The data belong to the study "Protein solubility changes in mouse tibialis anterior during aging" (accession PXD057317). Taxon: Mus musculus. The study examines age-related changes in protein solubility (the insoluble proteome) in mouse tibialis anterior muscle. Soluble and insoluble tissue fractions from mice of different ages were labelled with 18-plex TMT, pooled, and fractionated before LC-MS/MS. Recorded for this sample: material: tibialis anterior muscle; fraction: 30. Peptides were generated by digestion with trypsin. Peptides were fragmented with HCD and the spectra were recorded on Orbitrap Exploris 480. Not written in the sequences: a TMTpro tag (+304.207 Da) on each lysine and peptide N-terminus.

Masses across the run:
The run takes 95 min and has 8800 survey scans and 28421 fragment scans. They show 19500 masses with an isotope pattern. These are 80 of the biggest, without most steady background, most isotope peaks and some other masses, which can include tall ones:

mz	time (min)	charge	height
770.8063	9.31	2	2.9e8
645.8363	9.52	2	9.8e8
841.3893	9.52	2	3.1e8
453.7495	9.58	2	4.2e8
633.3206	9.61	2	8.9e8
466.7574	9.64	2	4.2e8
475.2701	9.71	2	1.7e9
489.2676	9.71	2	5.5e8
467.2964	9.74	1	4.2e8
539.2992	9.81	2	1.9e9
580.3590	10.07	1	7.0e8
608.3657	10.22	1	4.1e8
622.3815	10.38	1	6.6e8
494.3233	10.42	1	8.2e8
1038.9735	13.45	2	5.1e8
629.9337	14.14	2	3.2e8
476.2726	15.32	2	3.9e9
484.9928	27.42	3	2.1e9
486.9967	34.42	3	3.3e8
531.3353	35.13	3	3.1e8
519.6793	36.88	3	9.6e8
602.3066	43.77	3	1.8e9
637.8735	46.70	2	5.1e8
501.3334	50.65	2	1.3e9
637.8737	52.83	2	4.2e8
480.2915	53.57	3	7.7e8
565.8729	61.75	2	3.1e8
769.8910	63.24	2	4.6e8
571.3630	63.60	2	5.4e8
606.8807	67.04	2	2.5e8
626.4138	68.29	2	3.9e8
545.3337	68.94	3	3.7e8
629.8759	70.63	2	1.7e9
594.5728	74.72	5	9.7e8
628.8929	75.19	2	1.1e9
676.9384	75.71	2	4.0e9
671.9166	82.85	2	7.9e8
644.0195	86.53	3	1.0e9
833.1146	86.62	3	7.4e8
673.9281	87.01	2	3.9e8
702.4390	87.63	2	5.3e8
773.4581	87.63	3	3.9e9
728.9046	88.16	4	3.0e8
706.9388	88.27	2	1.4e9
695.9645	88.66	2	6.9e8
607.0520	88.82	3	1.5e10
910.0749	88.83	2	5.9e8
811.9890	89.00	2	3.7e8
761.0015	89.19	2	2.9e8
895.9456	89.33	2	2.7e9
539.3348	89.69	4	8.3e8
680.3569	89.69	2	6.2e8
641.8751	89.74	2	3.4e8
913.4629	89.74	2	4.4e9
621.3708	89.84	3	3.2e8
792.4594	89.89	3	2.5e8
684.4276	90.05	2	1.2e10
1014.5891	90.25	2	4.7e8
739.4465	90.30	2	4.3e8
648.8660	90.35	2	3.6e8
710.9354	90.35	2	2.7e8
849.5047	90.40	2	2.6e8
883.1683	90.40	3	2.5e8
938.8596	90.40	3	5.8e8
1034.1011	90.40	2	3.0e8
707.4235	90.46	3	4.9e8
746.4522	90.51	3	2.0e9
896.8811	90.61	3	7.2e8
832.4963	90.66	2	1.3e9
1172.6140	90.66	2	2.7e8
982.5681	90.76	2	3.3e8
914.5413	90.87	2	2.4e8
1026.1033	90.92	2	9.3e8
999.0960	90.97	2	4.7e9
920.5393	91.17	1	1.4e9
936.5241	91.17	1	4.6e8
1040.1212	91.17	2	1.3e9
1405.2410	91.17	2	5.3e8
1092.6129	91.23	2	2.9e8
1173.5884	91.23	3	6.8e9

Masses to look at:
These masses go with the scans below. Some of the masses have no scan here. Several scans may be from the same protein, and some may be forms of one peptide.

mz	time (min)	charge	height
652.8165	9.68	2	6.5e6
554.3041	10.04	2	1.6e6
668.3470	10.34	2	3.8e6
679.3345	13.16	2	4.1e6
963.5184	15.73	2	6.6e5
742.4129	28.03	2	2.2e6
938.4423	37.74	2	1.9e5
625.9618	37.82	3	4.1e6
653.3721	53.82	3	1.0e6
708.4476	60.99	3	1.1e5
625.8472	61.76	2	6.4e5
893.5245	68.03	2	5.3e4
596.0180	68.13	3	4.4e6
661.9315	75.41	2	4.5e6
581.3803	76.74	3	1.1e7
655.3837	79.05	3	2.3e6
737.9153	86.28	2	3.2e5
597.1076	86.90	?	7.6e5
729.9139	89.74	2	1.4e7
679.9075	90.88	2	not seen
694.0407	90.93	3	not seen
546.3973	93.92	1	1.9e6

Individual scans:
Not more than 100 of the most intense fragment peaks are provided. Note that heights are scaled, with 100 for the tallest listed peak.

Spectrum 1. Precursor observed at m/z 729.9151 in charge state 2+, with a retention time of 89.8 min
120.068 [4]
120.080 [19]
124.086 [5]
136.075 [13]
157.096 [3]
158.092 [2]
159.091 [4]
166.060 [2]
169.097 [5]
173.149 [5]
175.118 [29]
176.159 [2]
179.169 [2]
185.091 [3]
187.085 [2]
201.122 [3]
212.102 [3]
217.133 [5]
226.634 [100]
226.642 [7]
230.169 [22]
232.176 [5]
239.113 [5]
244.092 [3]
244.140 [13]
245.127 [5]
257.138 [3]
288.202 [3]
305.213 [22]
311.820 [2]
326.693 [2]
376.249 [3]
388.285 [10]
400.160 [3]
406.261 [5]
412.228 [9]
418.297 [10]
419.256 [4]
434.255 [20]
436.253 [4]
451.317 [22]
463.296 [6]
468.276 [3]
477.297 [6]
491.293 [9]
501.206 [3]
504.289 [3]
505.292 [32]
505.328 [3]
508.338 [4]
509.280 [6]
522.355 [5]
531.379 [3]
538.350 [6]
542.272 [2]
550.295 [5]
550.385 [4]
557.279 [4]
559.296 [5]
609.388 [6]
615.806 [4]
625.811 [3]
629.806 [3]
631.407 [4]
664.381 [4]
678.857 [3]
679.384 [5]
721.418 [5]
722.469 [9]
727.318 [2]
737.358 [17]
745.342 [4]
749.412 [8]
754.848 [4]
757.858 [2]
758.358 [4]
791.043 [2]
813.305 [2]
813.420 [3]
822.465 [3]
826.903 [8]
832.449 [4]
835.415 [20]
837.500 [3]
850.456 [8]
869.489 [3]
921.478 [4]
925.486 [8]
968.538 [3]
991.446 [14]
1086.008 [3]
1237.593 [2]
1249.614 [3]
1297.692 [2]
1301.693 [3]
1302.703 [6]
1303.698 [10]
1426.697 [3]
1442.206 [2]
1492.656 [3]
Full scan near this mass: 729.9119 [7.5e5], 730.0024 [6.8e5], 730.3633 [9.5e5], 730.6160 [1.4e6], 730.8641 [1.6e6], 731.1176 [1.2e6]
Peptide call: WMDLASK
Confidence: 0.99
Alternatives: none in contention
From: Myosin-binding protein C, slow-type (Mybpc1, A0A571BEN1)
Annotated peaks:
| m/z | ion |
|---|---|
| 159.091 | imm. W |
| 305.213 | tag ion |
| 419.256 | y5++ |
| 451.317 | y1+ |
| 463.296 | a1+ |
| 491.293 | b1+ |
| 538.350 | y2+ |
| 609.388 | y3+ |
| 722.469 | y4+ |
| 737.358 | b3+ |
| 837.500 | y5+ |
| 850.456 | b4+ |
| 921.478 | b5+ |
| 968.538 | y6+ |

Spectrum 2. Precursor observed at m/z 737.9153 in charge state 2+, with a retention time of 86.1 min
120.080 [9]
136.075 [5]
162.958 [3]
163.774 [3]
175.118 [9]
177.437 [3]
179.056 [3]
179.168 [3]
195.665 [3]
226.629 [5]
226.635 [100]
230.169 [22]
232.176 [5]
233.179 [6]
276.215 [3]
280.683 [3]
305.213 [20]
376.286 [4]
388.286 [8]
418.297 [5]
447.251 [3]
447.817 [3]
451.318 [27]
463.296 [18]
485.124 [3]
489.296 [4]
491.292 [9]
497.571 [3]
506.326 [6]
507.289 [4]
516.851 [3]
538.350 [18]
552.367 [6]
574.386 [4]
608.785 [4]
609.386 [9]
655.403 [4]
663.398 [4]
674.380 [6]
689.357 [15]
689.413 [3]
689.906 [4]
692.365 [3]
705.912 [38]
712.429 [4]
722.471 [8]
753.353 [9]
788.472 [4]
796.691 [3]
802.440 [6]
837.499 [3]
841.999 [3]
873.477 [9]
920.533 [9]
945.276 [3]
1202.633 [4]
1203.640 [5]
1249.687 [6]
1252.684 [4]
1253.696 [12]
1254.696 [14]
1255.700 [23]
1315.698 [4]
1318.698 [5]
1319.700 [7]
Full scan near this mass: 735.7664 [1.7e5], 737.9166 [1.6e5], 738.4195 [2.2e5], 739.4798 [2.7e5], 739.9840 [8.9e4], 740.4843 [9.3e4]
Against scan 1, the neutral mass is about 16.00 Da heavier. Recurring here: scan 1's b1+, y1+, y2+, y3+, y4+ and y5+. Shifted by that mass: scan 1's b3+ to 753.353.
Peptide call: WM(+15.99)DLASK
Confidence: 0.99
Alternatives: none in contention
From: Myosin-binding protein C, slow-type (Mybpc1, A0A571BEN1)
Annotated peaks:
| m/z | ion |
|---|---|
| 305.213 | tag ion |
| 451.318 | y1+ |
| 463.296 | a1+ |
| 491.292 | b1+ |
| 538.350 | y2+ |
| 609.386 | y3+ |
| 689.357 | b3-CH4SO+ |
| 705.912 | precursor-CH4SO++ |
| 722.471 | y4+ |
| 753.353 | b3+ |
| 802.440 | b4-CH4SO+ |
| 837.499 | y5+ |
| 873.477 | b5-CH4SO+ |
| 920.533 | y6-CH4SO+ |

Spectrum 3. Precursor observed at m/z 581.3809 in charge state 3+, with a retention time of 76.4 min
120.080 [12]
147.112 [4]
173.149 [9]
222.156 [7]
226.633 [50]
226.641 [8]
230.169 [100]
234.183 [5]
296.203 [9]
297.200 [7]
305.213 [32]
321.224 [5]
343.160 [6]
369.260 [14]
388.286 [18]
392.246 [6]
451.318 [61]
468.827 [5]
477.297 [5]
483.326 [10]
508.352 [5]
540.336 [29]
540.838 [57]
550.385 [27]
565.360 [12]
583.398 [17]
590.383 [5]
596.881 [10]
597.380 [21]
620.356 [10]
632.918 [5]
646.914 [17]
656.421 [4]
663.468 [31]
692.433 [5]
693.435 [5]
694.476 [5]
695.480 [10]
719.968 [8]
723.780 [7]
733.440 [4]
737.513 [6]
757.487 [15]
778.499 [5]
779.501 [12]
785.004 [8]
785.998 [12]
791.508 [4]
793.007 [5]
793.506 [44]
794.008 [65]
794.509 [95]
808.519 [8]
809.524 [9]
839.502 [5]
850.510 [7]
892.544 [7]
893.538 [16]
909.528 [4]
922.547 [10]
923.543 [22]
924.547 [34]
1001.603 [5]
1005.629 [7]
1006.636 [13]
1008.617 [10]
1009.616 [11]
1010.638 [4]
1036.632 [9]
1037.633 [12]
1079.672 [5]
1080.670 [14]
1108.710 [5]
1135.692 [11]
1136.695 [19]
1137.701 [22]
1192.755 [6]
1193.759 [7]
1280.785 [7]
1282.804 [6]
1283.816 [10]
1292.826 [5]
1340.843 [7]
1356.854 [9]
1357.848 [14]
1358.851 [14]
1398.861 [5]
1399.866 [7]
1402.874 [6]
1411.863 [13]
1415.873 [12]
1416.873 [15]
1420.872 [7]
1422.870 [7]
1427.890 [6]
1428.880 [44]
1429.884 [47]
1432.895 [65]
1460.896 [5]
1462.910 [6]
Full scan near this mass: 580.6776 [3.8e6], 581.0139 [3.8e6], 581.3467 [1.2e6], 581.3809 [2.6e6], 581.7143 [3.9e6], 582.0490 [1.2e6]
Peptide call: KLNDLVK
Confidence: 0.90
Alternatives: none in contention
From: EH domain-containing protein 2 (Ehd2, Q8BH64)
Annotated peaks:
| m/z | ion |
|---|---|
| 305.213 | tag ion |
| 369.260 | b1++ |
| 451.318 | y1+ |
| 540.336 | b4++ |
| 550.385 | y2+ |
| 596.881 | b5++ |
| 663.468 | y3+ |
| 737.513 | b1+ |
| 778.499 | y4+ |
| 892.544 | y5+ |
| 1005.629 | y6+ |
| 1079.672 | b4+ |
| 1192.755 | b5+ |
| 1193.759 | b5+ M+1 |

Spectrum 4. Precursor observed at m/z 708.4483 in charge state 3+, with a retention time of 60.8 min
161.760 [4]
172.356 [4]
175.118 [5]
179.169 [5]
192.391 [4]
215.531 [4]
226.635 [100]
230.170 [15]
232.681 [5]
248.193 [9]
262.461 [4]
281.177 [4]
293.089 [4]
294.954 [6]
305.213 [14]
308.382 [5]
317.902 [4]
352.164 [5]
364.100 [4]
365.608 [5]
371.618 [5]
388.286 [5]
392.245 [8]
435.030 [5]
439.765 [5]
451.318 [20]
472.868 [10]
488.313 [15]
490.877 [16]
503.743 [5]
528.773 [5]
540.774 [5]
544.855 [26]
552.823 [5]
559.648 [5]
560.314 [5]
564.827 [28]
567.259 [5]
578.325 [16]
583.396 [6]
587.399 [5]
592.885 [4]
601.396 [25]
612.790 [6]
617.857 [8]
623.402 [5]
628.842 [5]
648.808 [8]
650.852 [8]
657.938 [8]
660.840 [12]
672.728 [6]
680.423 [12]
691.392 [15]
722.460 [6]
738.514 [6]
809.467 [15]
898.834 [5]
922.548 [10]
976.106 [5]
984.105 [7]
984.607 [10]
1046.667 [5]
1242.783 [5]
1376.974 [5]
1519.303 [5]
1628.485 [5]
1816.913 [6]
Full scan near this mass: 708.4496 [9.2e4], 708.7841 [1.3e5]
Peptide call: KHTLIIEGATK
Confidence: 0.99
Alternatives: none in contention
From: Myosin-binding protein C, slow-type (Mybpc1, A0A571BEN1)
Annotated peaks:
| m/z | ion |
|---|---|
| 305.213 | tag ion |
| 451.318 | y1+ |
| 488.313 | b3++ |
| 544.855 | b4++ |
| 592.885 | b5-NH3++ |
| 601.396 | b5++ |
| 623.402 | y3+ |
| 657.938 | b6++ |
| 680.423 | y4+ |
| 722.460 | b7++ |
| 809.467 | y5+ |
| 922.548 | y6+ |

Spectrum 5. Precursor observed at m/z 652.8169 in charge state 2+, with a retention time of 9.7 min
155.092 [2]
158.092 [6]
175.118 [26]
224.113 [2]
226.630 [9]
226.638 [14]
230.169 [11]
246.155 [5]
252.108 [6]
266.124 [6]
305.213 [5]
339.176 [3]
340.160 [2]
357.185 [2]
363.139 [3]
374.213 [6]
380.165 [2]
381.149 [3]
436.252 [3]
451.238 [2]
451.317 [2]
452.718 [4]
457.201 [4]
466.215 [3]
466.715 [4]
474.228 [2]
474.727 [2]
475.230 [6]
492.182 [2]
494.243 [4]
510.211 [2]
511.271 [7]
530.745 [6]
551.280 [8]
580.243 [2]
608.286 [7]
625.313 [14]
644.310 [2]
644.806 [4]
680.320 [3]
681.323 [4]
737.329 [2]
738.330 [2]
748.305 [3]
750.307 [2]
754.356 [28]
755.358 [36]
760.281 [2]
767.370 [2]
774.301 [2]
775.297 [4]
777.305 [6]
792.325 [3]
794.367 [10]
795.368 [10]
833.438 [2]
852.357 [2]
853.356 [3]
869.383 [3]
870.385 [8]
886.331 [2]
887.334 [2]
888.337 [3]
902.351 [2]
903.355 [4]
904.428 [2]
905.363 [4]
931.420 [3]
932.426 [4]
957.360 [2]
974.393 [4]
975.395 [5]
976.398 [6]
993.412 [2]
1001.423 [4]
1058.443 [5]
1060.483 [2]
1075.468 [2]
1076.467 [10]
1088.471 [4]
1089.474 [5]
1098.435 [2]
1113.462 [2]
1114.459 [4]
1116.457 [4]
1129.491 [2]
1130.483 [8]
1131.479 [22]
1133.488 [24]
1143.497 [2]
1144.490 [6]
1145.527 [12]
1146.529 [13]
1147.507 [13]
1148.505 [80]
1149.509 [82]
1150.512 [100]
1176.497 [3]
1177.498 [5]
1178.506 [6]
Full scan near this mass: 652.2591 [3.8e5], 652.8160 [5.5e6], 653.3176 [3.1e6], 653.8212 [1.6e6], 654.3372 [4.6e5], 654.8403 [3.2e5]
Peptide call: MDENHQAR
Confidence: 0.99
Alternatives: none in contention
From: Protein-arginine deiminase type-2 (Padi2, Q08642)
Annotated peaks:
| m/z | ion |
|---|---|
| 158.092 | y1-NH3+ |
| 175.118 | y1+ |
| 246.155 | y2+ |
| 305.213 | tag ion |
| 357.185 | y3-NH3+ |
| 374.213 | y3+ |
| 436.252 | b1+ |
| 466.215 | b5++ |
| 494.243 | y4-NH3+ |
| 511.271 | y4+ |
| 551.280 | b2+ |
| 608.286 | y5-NH3+ |
| 625.313 | y5+ |
| 644.310 | precursor-NH3++ |
| 680.320 | b3+ |
| 737.329 | y6-NH3+ |
| 754.356 | y6+ |
| 794.367 | b4+ |
| 795.368 | b4+ M+1 |
| 852.357 | y7-NH3+ |
| 869.383 | y7+ |
| 931.420 | b5+ |

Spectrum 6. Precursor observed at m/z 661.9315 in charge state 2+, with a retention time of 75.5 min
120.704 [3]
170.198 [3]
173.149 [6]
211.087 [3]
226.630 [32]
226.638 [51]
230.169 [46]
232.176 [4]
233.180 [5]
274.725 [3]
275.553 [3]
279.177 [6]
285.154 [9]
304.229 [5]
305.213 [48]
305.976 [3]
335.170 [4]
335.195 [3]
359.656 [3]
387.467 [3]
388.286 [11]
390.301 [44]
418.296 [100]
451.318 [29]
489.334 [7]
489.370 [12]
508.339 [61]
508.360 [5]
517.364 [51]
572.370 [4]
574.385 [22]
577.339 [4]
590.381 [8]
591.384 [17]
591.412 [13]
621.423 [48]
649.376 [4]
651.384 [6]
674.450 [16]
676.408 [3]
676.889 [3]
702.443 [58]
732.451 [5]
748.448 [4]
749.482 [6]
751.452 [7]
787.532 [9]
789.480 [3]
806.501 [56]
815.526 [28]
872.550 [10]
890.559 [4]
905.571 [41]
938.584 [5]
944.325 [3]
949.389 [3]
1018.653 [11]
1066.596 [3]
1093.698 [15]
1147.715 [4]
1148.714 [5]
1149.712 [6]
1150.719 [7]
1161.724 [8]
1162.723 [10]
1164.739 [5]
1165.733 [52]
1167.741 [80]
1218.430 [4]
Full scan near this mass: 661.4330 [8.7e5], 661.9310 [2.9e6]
Peptide call: LVGQLGK
Confidence: 0.99
Alternatives: none in contention
From: Acetyl-CoA carboxylase 2 (Acacb, E9Q4Z2)
Annotated peaks:
| m/z | ion |
|---|---|
| 285.154 | int(VGQ) |
| 305.213 | tag ion |
| 390.301 | a1+ |
| 418.296 | b1+ |
| 451.318 | y1+ |
| 489.370 | a2+ |
| 508.339 | y2+ |
| 517.364 | b2+ |
| 574.385 | b3+ |
| 621.423 | y3+ |
| 674.450 | a4+ |
| 702.443 | b4+ |
| 732.451 | y4-NH3+ |
| 749.482 | y4+ |
| 787.532 | a5+ |
| 789.480 | y5-NH3+ |
| 806.501 | y5+ |
| 815.526 | b5+ |
| 872.550 | b6+ |
| 905.571 | y6+ |

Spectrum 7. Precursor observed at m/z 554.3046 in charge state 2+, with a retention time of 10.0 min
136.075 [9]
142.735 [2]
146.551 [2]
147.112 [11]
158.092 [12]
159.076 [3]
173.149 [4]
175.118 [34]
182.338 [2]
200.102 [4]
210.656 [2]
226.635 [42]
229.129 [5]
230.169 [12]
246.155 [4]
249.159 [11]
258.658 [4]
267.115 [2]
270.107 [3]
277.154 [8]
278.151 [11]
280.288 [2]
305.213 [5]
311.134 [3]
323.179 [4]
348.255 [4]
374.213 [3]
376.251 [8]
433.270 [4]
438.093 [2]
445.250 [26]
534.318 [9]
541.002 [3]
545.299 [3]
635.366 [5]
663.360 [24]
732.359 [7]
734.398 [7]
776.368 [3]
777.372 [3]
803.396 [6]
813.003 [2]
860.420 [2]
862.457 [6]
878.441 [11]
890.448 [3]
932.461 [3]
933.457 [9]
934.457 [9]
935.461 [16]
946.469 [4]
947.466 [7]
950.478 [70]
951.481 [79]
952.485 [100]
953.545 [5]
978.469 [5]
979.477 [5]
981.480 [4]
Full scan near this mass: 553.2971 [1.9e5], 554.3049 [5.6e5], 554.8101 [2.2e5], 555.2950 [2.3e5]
Peptide call: AGTEAQAR
Confidence: 0.99
Alternatives: none in contention
From: Plasmalemma vesicle-associated protein (Plvap, Q91VC4)
Annotated peaks:
| m/z | ion |
|---|---|
| 158.092 | y1-NH3+ |
| 175.118 | y1+ |
| 229.129 | y2-NH3+ |
| 246.155 | y2+ |
| 305.213 | tag ion |
| 348.255 | a1+ |
| 374.213 | y3+ |
| 376.251 | b1+ |
| 433.270 | b2+ |
| 445.250 | y4+ |
| 534.318 | b3+ |
| 545.299 | precursor-H2O++ |
| 635.366 | a4+ |
| 663.360 | b4+ |
| 732.359 | y7+ |
| 734.398 | b5+ |
| 862.457 | b6+ |

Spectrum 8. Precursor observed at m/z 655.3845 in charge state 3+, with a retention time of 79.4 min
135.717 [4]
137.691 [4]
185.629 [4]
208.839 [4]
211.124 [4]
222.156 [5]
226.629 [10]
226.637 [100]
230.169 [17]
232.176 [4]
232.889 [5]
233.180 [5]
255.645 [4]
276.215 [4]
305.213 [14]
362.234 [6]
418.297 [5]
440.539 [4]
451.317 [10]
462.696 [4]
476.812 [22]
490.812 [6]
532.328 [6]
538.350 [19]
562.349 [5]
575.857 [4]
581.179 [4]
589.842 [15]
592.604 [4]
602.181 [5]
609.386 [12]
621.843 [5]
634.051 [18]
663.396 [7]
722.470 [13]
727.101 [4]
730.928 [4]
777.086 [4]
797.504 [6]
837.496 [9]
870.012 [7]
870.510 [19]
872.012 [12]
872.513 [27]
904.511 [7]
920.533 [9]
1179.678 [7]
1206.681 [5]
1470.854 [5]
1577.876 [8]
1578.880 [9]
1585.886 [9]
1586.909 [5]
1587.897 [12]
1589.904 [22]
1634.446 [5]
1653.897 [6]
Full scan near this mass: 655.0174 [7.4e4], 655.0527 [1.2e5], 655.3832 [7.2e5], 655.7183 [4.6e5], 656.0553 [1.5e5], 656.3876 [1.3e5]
Relative to scan 2, this peptide measures about 489.32 Da heavier. Shared peaks include that scan's y1+, y2+, y3+, y4+ and y5+.
Peptide call: GKWM(+15.99)DLASK
Confidence: 0.99
Alternatives: none in contention
From: Myosin-binding protein C, slow-type (Mybpc1, A0A571BEN1)
Annotated peaks:
| m/z | ion |
|---|---|
| 305.213 | tag ion |
| 362.234 | b1+ |
| 451.317 | y1+ |
| 490.812 | b3++ |
| 538.350 | y2+ |
| 609.386 | y3+ |
| 621.843 | b5++ |
| 634.051 | precursor-CH4SO+++ |
| 722.470 | y4+ |
| 837.496 | y5+ |
| 920.533 | y6-CH4SO+ |
| 1585.886 | y8-NH3+ |

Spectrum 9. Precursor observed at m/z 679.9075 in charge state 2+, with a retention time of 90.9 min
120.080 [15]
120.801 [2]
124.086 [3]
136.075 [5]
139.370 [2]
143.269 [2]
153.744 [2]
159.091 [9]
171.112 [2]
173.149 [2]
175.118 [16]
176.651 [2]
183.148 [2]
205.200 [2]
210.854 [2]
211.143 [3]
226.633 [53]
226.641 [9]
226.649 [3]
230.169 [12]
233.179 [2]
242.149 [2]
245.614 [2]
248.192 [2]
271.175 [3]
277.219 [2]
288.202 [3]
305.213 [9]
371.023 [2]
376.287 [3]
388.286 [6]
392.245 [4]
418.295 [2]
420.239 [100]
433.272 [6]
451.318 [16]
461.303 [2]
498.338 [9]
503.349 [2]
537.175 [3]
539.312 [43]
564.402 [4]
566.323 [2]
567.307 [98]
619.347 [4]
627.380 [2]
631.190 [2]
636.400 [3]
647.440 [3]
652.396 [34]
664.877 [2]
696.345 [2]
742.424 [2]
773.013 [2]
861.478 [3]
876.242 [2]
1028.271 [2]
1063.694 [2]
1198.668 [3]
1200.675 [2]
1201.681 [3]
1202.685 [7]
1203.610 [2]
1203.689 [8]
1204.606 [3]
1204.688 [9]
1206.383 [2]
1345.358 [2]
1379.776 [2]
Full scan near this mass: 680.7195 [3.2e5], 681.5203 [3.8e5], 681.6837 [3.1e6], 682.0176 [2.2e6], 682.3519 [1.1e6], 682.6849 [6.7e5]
Peptide call: QWLEPLLR
Confidence: 0.80
Alternatives: none of these (0.20)
From: Acyl-CoA dehydrogenase family member 11 (Acad11, Q80XL6), if the peptide is right
Annotated peaks:
| m/z | ion |
|---|---|
| 159.091 | imm. W |
| 175.118 | y1+ |
| 271.175 | y2-NH3+ |
| 288.202 | y2+ |
| 305.213 | tag ion |
| 433.272 | b1+ |
| 498.338 | y4+ |
| 619.347 | b2+ |
| 627.380 | y5+ |
| 861.478 | b4+ |

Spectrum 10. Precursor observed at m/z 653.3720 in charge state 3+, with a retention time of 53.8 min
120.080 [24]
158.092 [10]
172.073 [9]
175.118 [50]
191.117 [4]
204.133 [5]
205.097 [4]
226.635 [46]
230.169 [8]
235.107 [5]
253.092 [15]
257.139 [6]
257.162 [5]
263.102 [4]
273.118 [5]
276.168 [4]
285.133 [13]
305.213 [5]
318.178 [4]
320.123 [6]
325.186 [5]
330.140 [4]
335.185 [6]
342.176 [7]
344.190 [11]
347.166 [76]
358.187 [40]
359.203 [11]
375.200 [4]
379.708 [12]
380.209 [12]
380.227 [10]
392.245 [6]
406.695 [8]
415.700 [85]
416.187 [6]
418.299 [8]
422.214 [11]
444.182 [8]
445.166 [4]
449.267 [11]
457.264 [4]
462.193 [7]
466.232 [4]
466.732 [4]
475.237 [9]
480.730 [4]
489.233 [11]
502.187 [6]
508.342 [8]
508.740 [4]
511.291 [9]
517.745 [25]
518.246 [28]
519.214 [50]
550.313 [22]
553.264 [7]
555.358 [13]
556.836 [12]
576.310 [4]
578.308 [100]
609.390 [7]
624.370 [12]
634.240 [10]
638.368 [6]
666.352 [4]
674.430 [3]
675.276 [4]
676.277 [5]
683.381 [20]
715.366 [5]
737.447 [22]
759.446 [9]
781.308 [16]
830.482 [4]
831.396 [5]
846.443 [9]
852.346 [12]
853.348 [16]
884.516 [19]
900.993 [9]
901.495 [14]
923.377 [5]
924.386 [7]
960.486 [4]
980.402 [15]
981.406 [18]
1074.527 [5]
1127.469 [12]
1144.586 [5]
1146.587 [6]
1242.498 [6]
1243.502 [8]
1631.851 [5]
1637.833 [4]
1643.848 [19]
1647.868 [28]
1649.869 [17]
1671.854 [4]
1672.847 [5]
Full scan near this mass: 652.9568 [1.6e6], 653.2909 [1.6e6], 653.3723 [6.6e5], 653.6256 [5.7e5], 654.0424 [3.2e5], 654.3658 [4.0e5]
Peptide call: FKNNYPVQPSR
Confidence: 0.90
Alternatives: none in contention
From: Microtubule-associated protein (Map4, A0A0G2JFH2)
Annotated peaks:
| m/z | ion |
|---|---|
| 120.080 | imm. F |
| 158.092 | y1-NH3+ |
| 175.118 | y1+ |
| 305.213 | tag ion |
| 342.176 | y3-NH3+ |
| 359.203 | y3+ |
| 556.836 | b4++ |
| 638.368 | b5++ |
| 666.352 | y6-NH3+ |
| 683.381 | y6+ |
| 846.443 | y7+ |
| 960.486 | y8+ |
| 1074.527 | y9+ |
Probable second peptide in the scan: SGEHDFGAAFDGDGDR, charge 3, m/z 652.96; its peaks: y3+ 347.166, b2+ 449.267, y4+ 462.193, y5+ 519.214, b3+ 578.308, y6+ 634.240, b4+ 715.366, y7+ 781.308, y8+ 852.346, y9+ 923.377, y10+ 980.402, y11+ 1127.469, y12+ 1242.498

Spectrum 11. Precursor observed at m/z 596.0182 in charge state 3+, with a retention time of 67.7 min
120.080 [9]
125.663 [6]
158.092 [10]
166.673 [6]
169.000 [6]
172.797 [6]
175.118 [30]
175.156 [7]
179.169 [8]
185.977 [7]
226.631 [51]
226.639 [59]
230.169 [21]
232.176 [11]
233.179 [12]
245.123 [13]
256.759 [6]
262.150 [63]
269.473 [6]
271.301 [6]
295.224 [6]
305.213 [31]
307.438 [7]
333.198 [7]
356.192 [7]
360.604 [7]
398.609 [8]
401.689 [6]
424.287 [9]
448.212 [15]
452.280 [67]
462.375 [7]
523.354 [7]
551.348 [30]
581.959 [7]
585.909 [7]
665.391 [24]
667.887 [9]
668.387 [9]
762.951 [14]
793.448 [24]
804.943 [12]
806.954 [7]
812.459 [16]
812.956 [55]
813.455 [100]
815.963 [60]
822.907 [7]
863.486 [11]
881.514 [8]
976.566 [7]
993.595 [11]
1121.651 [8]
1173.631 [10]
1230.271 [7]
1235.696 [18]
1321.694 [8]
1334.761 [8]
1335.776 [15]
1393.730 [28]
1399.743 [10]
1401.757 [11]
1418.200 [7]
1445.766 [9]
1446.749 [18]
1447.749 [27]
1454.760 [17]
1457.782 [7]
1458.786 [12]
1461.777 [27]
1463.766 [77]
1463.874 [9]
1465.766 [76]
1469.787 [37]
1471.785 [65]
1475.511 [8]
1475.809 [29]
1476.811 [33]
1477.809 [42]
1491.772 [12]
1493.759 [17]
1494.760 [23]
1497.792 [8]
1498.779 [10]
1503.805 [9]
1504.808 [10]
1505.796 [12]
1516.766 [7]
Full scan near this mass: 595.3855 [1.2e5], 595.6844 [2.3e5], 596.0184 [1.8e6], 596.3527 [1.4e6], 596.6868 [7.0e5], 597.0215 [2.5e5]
Peptide call: FVNQLKGESR
Confidence: 0.99
Alternatives: none in contention
From: MICOS complex subunit Mic60 (Immt, Q8CAQ8)
Annotated peaks:
| m/z | ion |
|---|---|
| 120.080 | imm. F |
| 158.092 | y1-NH3+ |
| 175.118 | y1+ |
| 245.123 | y2-NH3+ |
| 262.150 | y2+ |
| 305.213 | tag ion |
| 356.192 | int(NQL) |
| 424.287 | a1+ |
| 448.212 | y4+ |
| 452.280 | b1+ |
| 523.354 | a2+ |
| 551.348 | b2+ |
| 665.391 | b3+ |
| 667.887 | y9++ |
| 668.387 | y9++ M+1 |
| 762.951 | b8++ |
| 793.448 | b4+ |
| 863.486 | y5-NH3+ |
| 976.566 | y6-NH3+ |
| 993.595 | y6+ |
| 1121.651 | y7+ |
| 1235.696 | y8+ |
| 1334.761 | y9+ |

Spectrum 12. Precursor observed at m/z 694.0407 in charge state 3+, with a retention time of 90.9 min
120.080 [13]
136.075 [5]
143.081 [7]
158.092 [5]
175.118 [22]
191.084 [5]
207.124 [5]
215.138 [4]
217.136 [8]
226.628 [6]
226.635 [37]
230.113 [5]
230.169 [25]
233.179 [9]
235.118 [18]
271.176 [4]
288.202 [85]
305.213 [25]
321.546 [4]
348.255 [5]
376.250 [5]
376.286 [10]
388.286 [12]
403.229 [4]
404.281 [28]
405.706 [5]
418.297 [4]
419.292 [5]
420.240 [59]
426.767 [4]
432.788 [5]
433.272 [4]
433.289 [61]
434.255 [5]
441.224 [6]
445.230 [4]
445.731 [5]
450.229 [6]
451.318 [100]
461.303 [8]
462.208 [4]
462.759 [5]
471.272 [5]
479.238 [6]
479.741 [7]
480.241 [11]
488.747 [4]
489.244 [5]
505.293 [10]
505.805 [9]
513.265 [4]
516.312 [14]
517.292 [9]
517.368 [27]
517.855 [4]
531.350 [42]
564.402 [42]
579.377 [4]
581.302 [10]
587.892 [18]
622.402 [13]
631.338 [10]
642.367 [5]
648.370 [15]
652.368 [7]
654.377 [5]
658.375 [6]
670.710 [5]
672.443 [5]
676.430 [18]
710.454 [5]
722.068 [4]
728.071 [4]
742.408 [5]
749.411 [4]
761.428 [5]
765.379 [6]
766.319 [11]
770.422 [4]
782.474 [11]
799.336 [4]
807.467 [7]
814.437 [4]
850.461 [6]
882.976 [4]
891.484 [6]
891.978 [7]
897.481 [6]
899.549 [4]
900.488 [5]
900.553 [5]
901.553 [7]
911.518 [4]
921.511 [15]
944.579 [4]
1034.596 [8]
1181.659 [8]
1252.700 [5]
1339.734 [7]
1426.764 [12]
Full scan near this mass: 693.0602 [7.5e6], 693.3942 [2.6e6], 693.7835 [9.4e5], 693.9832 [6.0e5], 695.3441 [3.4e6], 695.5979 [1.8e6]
Peptide call: DPHSSAFLNLIGYVSR
Confidence: 0.99
Alternatives: none in contention
From: Biliverdin reductase A (Blvra, Q9CY64)
Annotated peaks:
| m/z | ion |
|---|---|
| 120.080 | imm. F |
| 136.075 | imm. Y |
| 158.092 | y1-NH3+ |
| 175.118 | y1+ |
| 305.213 | tag ion |
| 405.706 | b5-H2O++ |
| 420.240 | b1+ |
| 441.224 | b6-H2O++ |
| 450.229 | b6++ |
| 517.292 | b2+ |
| 581.302 | y5+ |
| 807.467 | y7+ |
| 921.511 | y8+ |
| 1034.596 | y9+ |
| 1181.659 | y10+ |
| 1252.700 | y11+ |
| 1339.734 | y12+ |
| 1426.764 | y13+ |

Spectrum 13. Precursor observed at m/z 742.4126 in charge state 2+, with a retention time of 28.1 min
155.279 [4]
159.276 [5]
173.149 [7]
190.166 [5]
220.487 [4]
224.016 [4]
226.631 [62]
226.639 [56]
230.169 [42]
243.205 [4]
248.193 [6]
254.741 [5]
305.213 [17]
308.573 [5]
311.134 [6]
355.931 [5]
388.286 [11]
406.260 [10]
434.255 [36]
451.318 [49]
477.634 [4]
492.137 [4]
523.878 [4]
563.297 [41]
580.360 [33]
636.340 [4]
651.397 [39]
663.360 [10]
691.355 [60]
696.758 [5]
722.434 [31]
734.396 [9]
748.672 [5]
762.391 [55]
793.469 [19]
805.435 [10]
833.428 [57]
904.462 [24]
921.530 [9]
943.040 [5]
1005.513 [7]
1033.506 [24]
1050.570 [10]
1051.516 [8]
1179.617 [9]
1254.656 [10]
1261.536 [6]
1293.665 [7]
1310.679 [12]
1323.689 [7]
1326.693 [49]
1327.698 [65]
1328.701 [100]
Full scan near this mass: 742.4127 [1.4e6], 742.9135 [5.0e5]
Peptide call: EEQAAAEK
Confidence: 0.99
Alternatives: none in contention
From: Small ribosomal subunit protein uS2 (Rpsa, P14206)
Annotated peaks:
| m/z | ion |
|---|---|
| 305.213 | tag ion |
| 406.260 | a1+ |
| 434.255 | b1+ |
| 451.318 | y1+ |
| 563.297 | b2+ |
| 580.360 | y2+ |
| 651.397 | y3+ |
| 663.360 | a3+ |
| 691.355 | b3+ |
| 722.434 | y4+ |
| 734.396 | a4+ |
| 762.391 | b4+ |
| 793.469 | y5+ |
| 805.435 | a5+ |
| 833.428 | b5+ |
| 904.462 | b6+ |
| 921.530 | y6+ |
| 1005.513 | a7+ |
| 1033.506 | b7+ |
| 1050.570 | y7+ |

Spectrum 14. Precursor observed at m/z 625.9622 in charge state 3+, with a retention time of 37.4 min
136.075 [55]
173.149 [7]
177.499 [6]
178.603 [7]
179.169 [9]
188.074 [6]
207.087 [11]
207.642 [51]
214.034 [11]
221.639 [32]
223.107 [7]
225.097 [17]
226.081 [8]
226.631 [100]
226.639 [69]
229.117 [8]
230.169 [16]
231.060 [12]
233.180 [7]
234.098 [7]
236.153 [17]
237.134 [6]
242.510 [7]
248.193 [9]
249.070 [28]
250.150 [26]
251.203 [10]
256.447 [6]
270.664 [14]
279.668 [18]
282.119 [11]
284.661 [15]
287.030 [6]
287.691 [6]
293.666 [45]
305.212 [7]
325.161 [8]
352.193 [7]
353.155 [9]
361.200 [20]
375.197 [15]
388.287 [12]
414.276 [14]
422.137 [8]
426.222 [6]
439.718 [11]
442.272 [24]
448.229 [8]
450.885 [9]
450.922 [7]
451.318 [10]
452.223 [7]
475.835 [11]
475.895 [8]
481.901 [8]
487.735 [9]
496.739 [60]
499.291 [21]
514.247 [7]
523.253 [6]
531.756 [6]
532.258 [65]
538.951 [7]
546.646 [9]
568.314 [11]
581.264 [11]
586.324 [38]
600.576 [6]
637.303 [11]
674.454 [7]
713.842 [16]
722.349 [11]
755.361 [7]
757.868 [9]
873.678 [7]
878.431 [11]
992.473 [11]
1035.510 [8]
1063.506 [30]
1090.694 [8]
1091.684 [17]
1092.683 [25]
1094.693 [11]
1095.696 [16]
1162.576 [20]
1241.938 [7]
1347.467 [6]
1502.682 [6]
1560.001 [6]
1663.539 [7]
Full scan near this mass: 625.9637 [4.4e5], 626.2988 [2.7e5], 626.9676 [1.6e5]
Peptide call: HGSYENAVHSGALDD
Confidence: 0.99
Alternatives: none in contention
From: T-complex protein 1 subunit alpha (Tcp1, P11983)
Annotated peaks:
| m/z | ion |
|---|---|
| 136.075 | imm. Y |
| 207.087 | int(HS-H2O) |
| 221.639 | b1++ |
| 225.097 | int(HS) |
| 229.117 | int(LD) |
| 231.060 | y2-H2O+ |
| 237.134 | int(VH) |
| 249.070 | y2+ |
| 250.150 | b2++ |
| 282.119 | int(HSG) |
| 284.661 | b3-H2O++ |
| 293.666 | b3++ |
| 305.212 | tag ion |
| 353.155 | int(HSGA) |
| 375.197 | b4++ |
| 414.276 | a1+ |
| 439.718 | b5++ |
| 442.272 | b1+ |
| 487.735 | b6-H2O++ |
| 496.739 | b6++ |
| 499.291 | b2+ |
| 523.253 | b7-H2O++ |
| 532.258 | b7++ |
| 568.314 | b3-H2O+ |
| 586.324 | b3+ |
| 722.349 | b11++ |
| 757.868 | b12++ |
| 878.431 | b5+ |
| 992.473 | b6+ |
| 1035.510 | a7+ |
| 1063.506 | b7+ |
| 1162.576 | b8+ |

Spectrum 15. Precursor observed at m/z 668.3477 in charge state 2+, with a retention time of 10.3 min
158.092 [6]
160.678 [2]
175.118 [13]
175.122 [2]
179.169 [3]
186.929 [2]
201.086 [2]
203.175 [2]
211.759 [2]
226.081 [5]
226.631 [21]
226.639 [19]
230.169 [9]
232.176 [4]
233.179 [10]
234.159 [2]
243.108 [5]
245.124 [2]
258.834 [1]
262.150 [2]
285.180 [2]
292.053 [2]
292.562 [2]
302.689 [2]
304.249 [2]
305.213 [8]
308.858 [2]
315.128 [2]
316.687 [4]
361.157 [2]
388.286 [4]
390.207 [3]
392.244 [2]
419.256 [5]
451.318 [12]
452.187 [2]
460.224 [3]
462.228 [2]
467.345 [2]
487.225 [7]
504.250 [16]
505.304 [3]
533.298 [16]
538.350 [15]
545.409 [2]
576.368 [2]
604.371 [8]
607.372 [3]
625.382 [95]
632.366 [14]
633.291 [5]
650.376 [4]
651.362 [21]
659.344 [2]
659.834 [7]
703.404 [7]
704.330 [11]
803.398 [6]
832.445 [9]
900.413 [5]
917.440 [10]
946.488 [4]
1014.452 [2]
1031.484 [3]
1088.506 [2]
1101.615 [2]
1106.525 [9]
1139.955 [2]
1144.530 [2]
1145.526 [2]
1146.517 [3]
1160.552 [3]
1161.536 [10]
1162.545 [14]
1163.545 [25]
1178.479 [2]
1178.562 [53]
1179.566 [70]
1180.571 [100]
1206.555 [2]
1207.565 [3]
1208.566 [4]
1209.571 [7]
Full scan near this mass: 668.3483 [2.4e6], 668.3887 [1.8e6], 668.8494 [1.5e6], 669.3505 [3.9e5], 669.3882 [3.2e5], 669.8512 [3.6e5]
Peptide call: NNVAENQSR
Confidence: 0.99
Alternatives: none in contention
From: Peptidyl-prolyl cis-trans isomerase FKBP4 (Fkbp4, P30416)
Annotated peaks:
| m/z | ion |
|---|---|
| 158.092 | y1-NH3+ |
| 175.118 | y1+ |
| 245.124 | y2-NH3+ |
| 262.150 | y2+ |
| 305.213 | tag ion |
| 315.128 | int(AEN) |
| 390.207 | y3+ |
| 419.256 | b1+ |
| 487.225 | y4-NH3+ |
| 504.250 | y4+ |
| 505.304 | a2+ |
| 533.298 | b2+ |
| 604.371 | a3+ |
| 632.366 | b3+ |
| 633.291 | y5+ |
| 659.344 | precursor-H2O++ |
| 659.834 | precursor-NH3++ |
| 703.404 | b4+ |
| 704.330 | y6+ |
| 803.398 | y7+ |
| 832.445 | b5+ |
| 900.413 | y8-NH3+ |
| 917.440 | y8+ |
| 946.488 | b6+ |

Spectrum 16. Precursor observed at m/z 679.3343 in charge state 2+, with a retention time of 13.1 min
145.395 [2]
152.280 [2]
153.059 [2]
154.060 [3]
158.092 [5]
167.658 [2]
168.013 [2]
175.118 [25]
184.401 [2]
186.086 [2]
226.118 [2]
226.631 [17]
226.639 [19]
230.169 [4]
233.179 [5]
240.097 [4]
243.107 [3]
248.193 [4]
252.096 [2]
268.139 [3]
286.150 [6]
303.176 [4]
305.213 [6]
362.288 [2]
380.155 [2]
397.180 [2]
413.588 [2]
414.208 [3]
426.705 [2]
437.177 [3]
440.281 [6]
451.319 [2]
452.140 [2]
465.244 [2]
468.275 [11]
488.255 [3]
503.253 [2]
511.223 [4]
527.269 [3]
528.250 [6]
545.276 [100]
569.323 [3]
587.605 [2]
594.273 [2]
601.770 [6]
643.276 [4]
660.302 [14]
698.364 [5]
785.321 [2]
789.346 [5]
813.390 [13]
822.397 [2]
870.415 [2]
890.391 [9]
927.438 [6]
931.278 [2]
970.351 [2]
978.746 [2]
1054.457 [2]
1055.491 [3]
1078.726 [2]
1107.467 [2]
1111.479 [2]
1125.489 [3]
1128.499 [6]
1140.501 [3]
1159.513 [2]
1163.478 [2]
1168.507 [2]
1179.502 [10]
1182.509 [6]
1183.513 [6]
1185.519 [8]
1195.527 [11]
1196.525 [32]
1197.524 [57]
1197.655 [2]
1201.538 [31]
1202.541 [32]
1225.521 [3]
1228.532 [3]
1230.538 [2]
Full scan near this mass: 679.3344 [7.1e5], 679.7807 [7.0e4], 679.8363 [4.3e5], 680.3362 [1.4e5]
Peptide call: YTEDGGQQR
Confidence: 0.99
Alternatives: none in contention
From: Nebulin-related-anchoring protein (Nrap, Q80XB4)
Annotated peaks:
| m/z | ion |
|---|---|
| 158.092 | y1-NH3+ |
| 175.118 | y1+ |
| 243.107 | int(GGQ) |
| 286.150 | y2-NH3+ |
| 303.176 | y2+ |
| 305.213 | tag ion |
| 414.208 | y3-NH3+ |
| 440.281 | a1+ |
| 468.275 | b1+ |
| 488.255 | y4+ |
| 528.250 | y5-NH3+ |
| 545.276 | y5+ |
| 569.323 | b2+ |
| 643.276 | y6-NH3+ |
| 660.302 | y6+ |
| 698.364 | b3+ |
| 789.346 | y7+ |
| 813.390 | b4+ |
| 870.415 | b5+ |
| 890.391 | y8+ |
| 927.438 | b6+ |
| 1055.491 | b7+ |

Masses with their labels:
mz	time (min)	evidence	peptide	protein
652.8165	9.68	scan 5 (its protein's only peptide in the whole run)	MDENHQAR	Padi2 (rests on one peptide)
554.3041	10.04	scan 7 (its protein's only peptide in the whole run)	AGTEAQAR	Plvap (rests on one peptide)
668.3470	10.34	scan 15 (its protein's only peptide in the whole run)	NNVAENQSR	Fkbp4 (rests on one peptide)
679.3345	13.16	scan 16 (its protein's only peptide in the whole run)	YTEDGGQQR	Nrap (rests on one peptide)
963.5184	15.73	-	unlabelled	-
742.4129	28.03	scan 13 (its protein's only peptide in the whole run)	EEQAAAEK	Rpsa (rests on one peptide)
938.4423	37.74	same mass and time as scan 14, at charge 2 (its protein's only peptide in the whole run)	HGSYENAVHSGALDD	Tcp1 (rests on one peptide)
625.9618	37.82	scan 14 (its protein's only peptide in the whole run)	HGSYENAVHSGALDD	Tcp1 (rests on one peptide)
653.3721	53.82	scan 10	FKNNYPVQPSR	Map4
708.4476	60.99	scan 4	KHTLIIEGATK	Mybpc1
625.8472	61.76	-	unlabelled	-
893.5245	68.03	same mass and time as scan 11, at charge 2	FVNQLKGESR	Immt
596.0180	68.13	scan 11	FVNQLKGESR	Immt
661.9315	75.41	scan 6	LVGQLGK	Acacb
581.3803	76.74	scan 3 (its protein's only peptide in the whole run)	KLNDLVK	Ehd2 (rests on one peptide)
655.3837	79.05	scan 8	GKWM(+15.99)DLASK	Mybpc1
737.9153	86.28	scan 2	WM(+15.99)DLASK	Mybpc1
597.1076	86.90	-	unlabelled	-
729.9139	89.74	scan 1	WMDLASK	Mybpc1
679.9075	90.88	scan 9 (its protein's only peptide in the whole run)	QWLEPLLR (uncertain)	Acad11, if the peptide is right (rests on one peptide)
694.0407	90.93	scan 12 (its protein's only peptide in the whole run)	DPHSSAFLNLIGYVSR	Blvra (rests on one peptide)
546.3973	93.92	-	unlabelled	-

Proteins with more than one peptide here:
- Scans 1, 2, 4 and 8: 3 peptides of Myosin-binding protein C, slow-type (Mybpc1, A0A571BEN1). These scans cover residues 84-92 and 384-394 of its 1139 residues.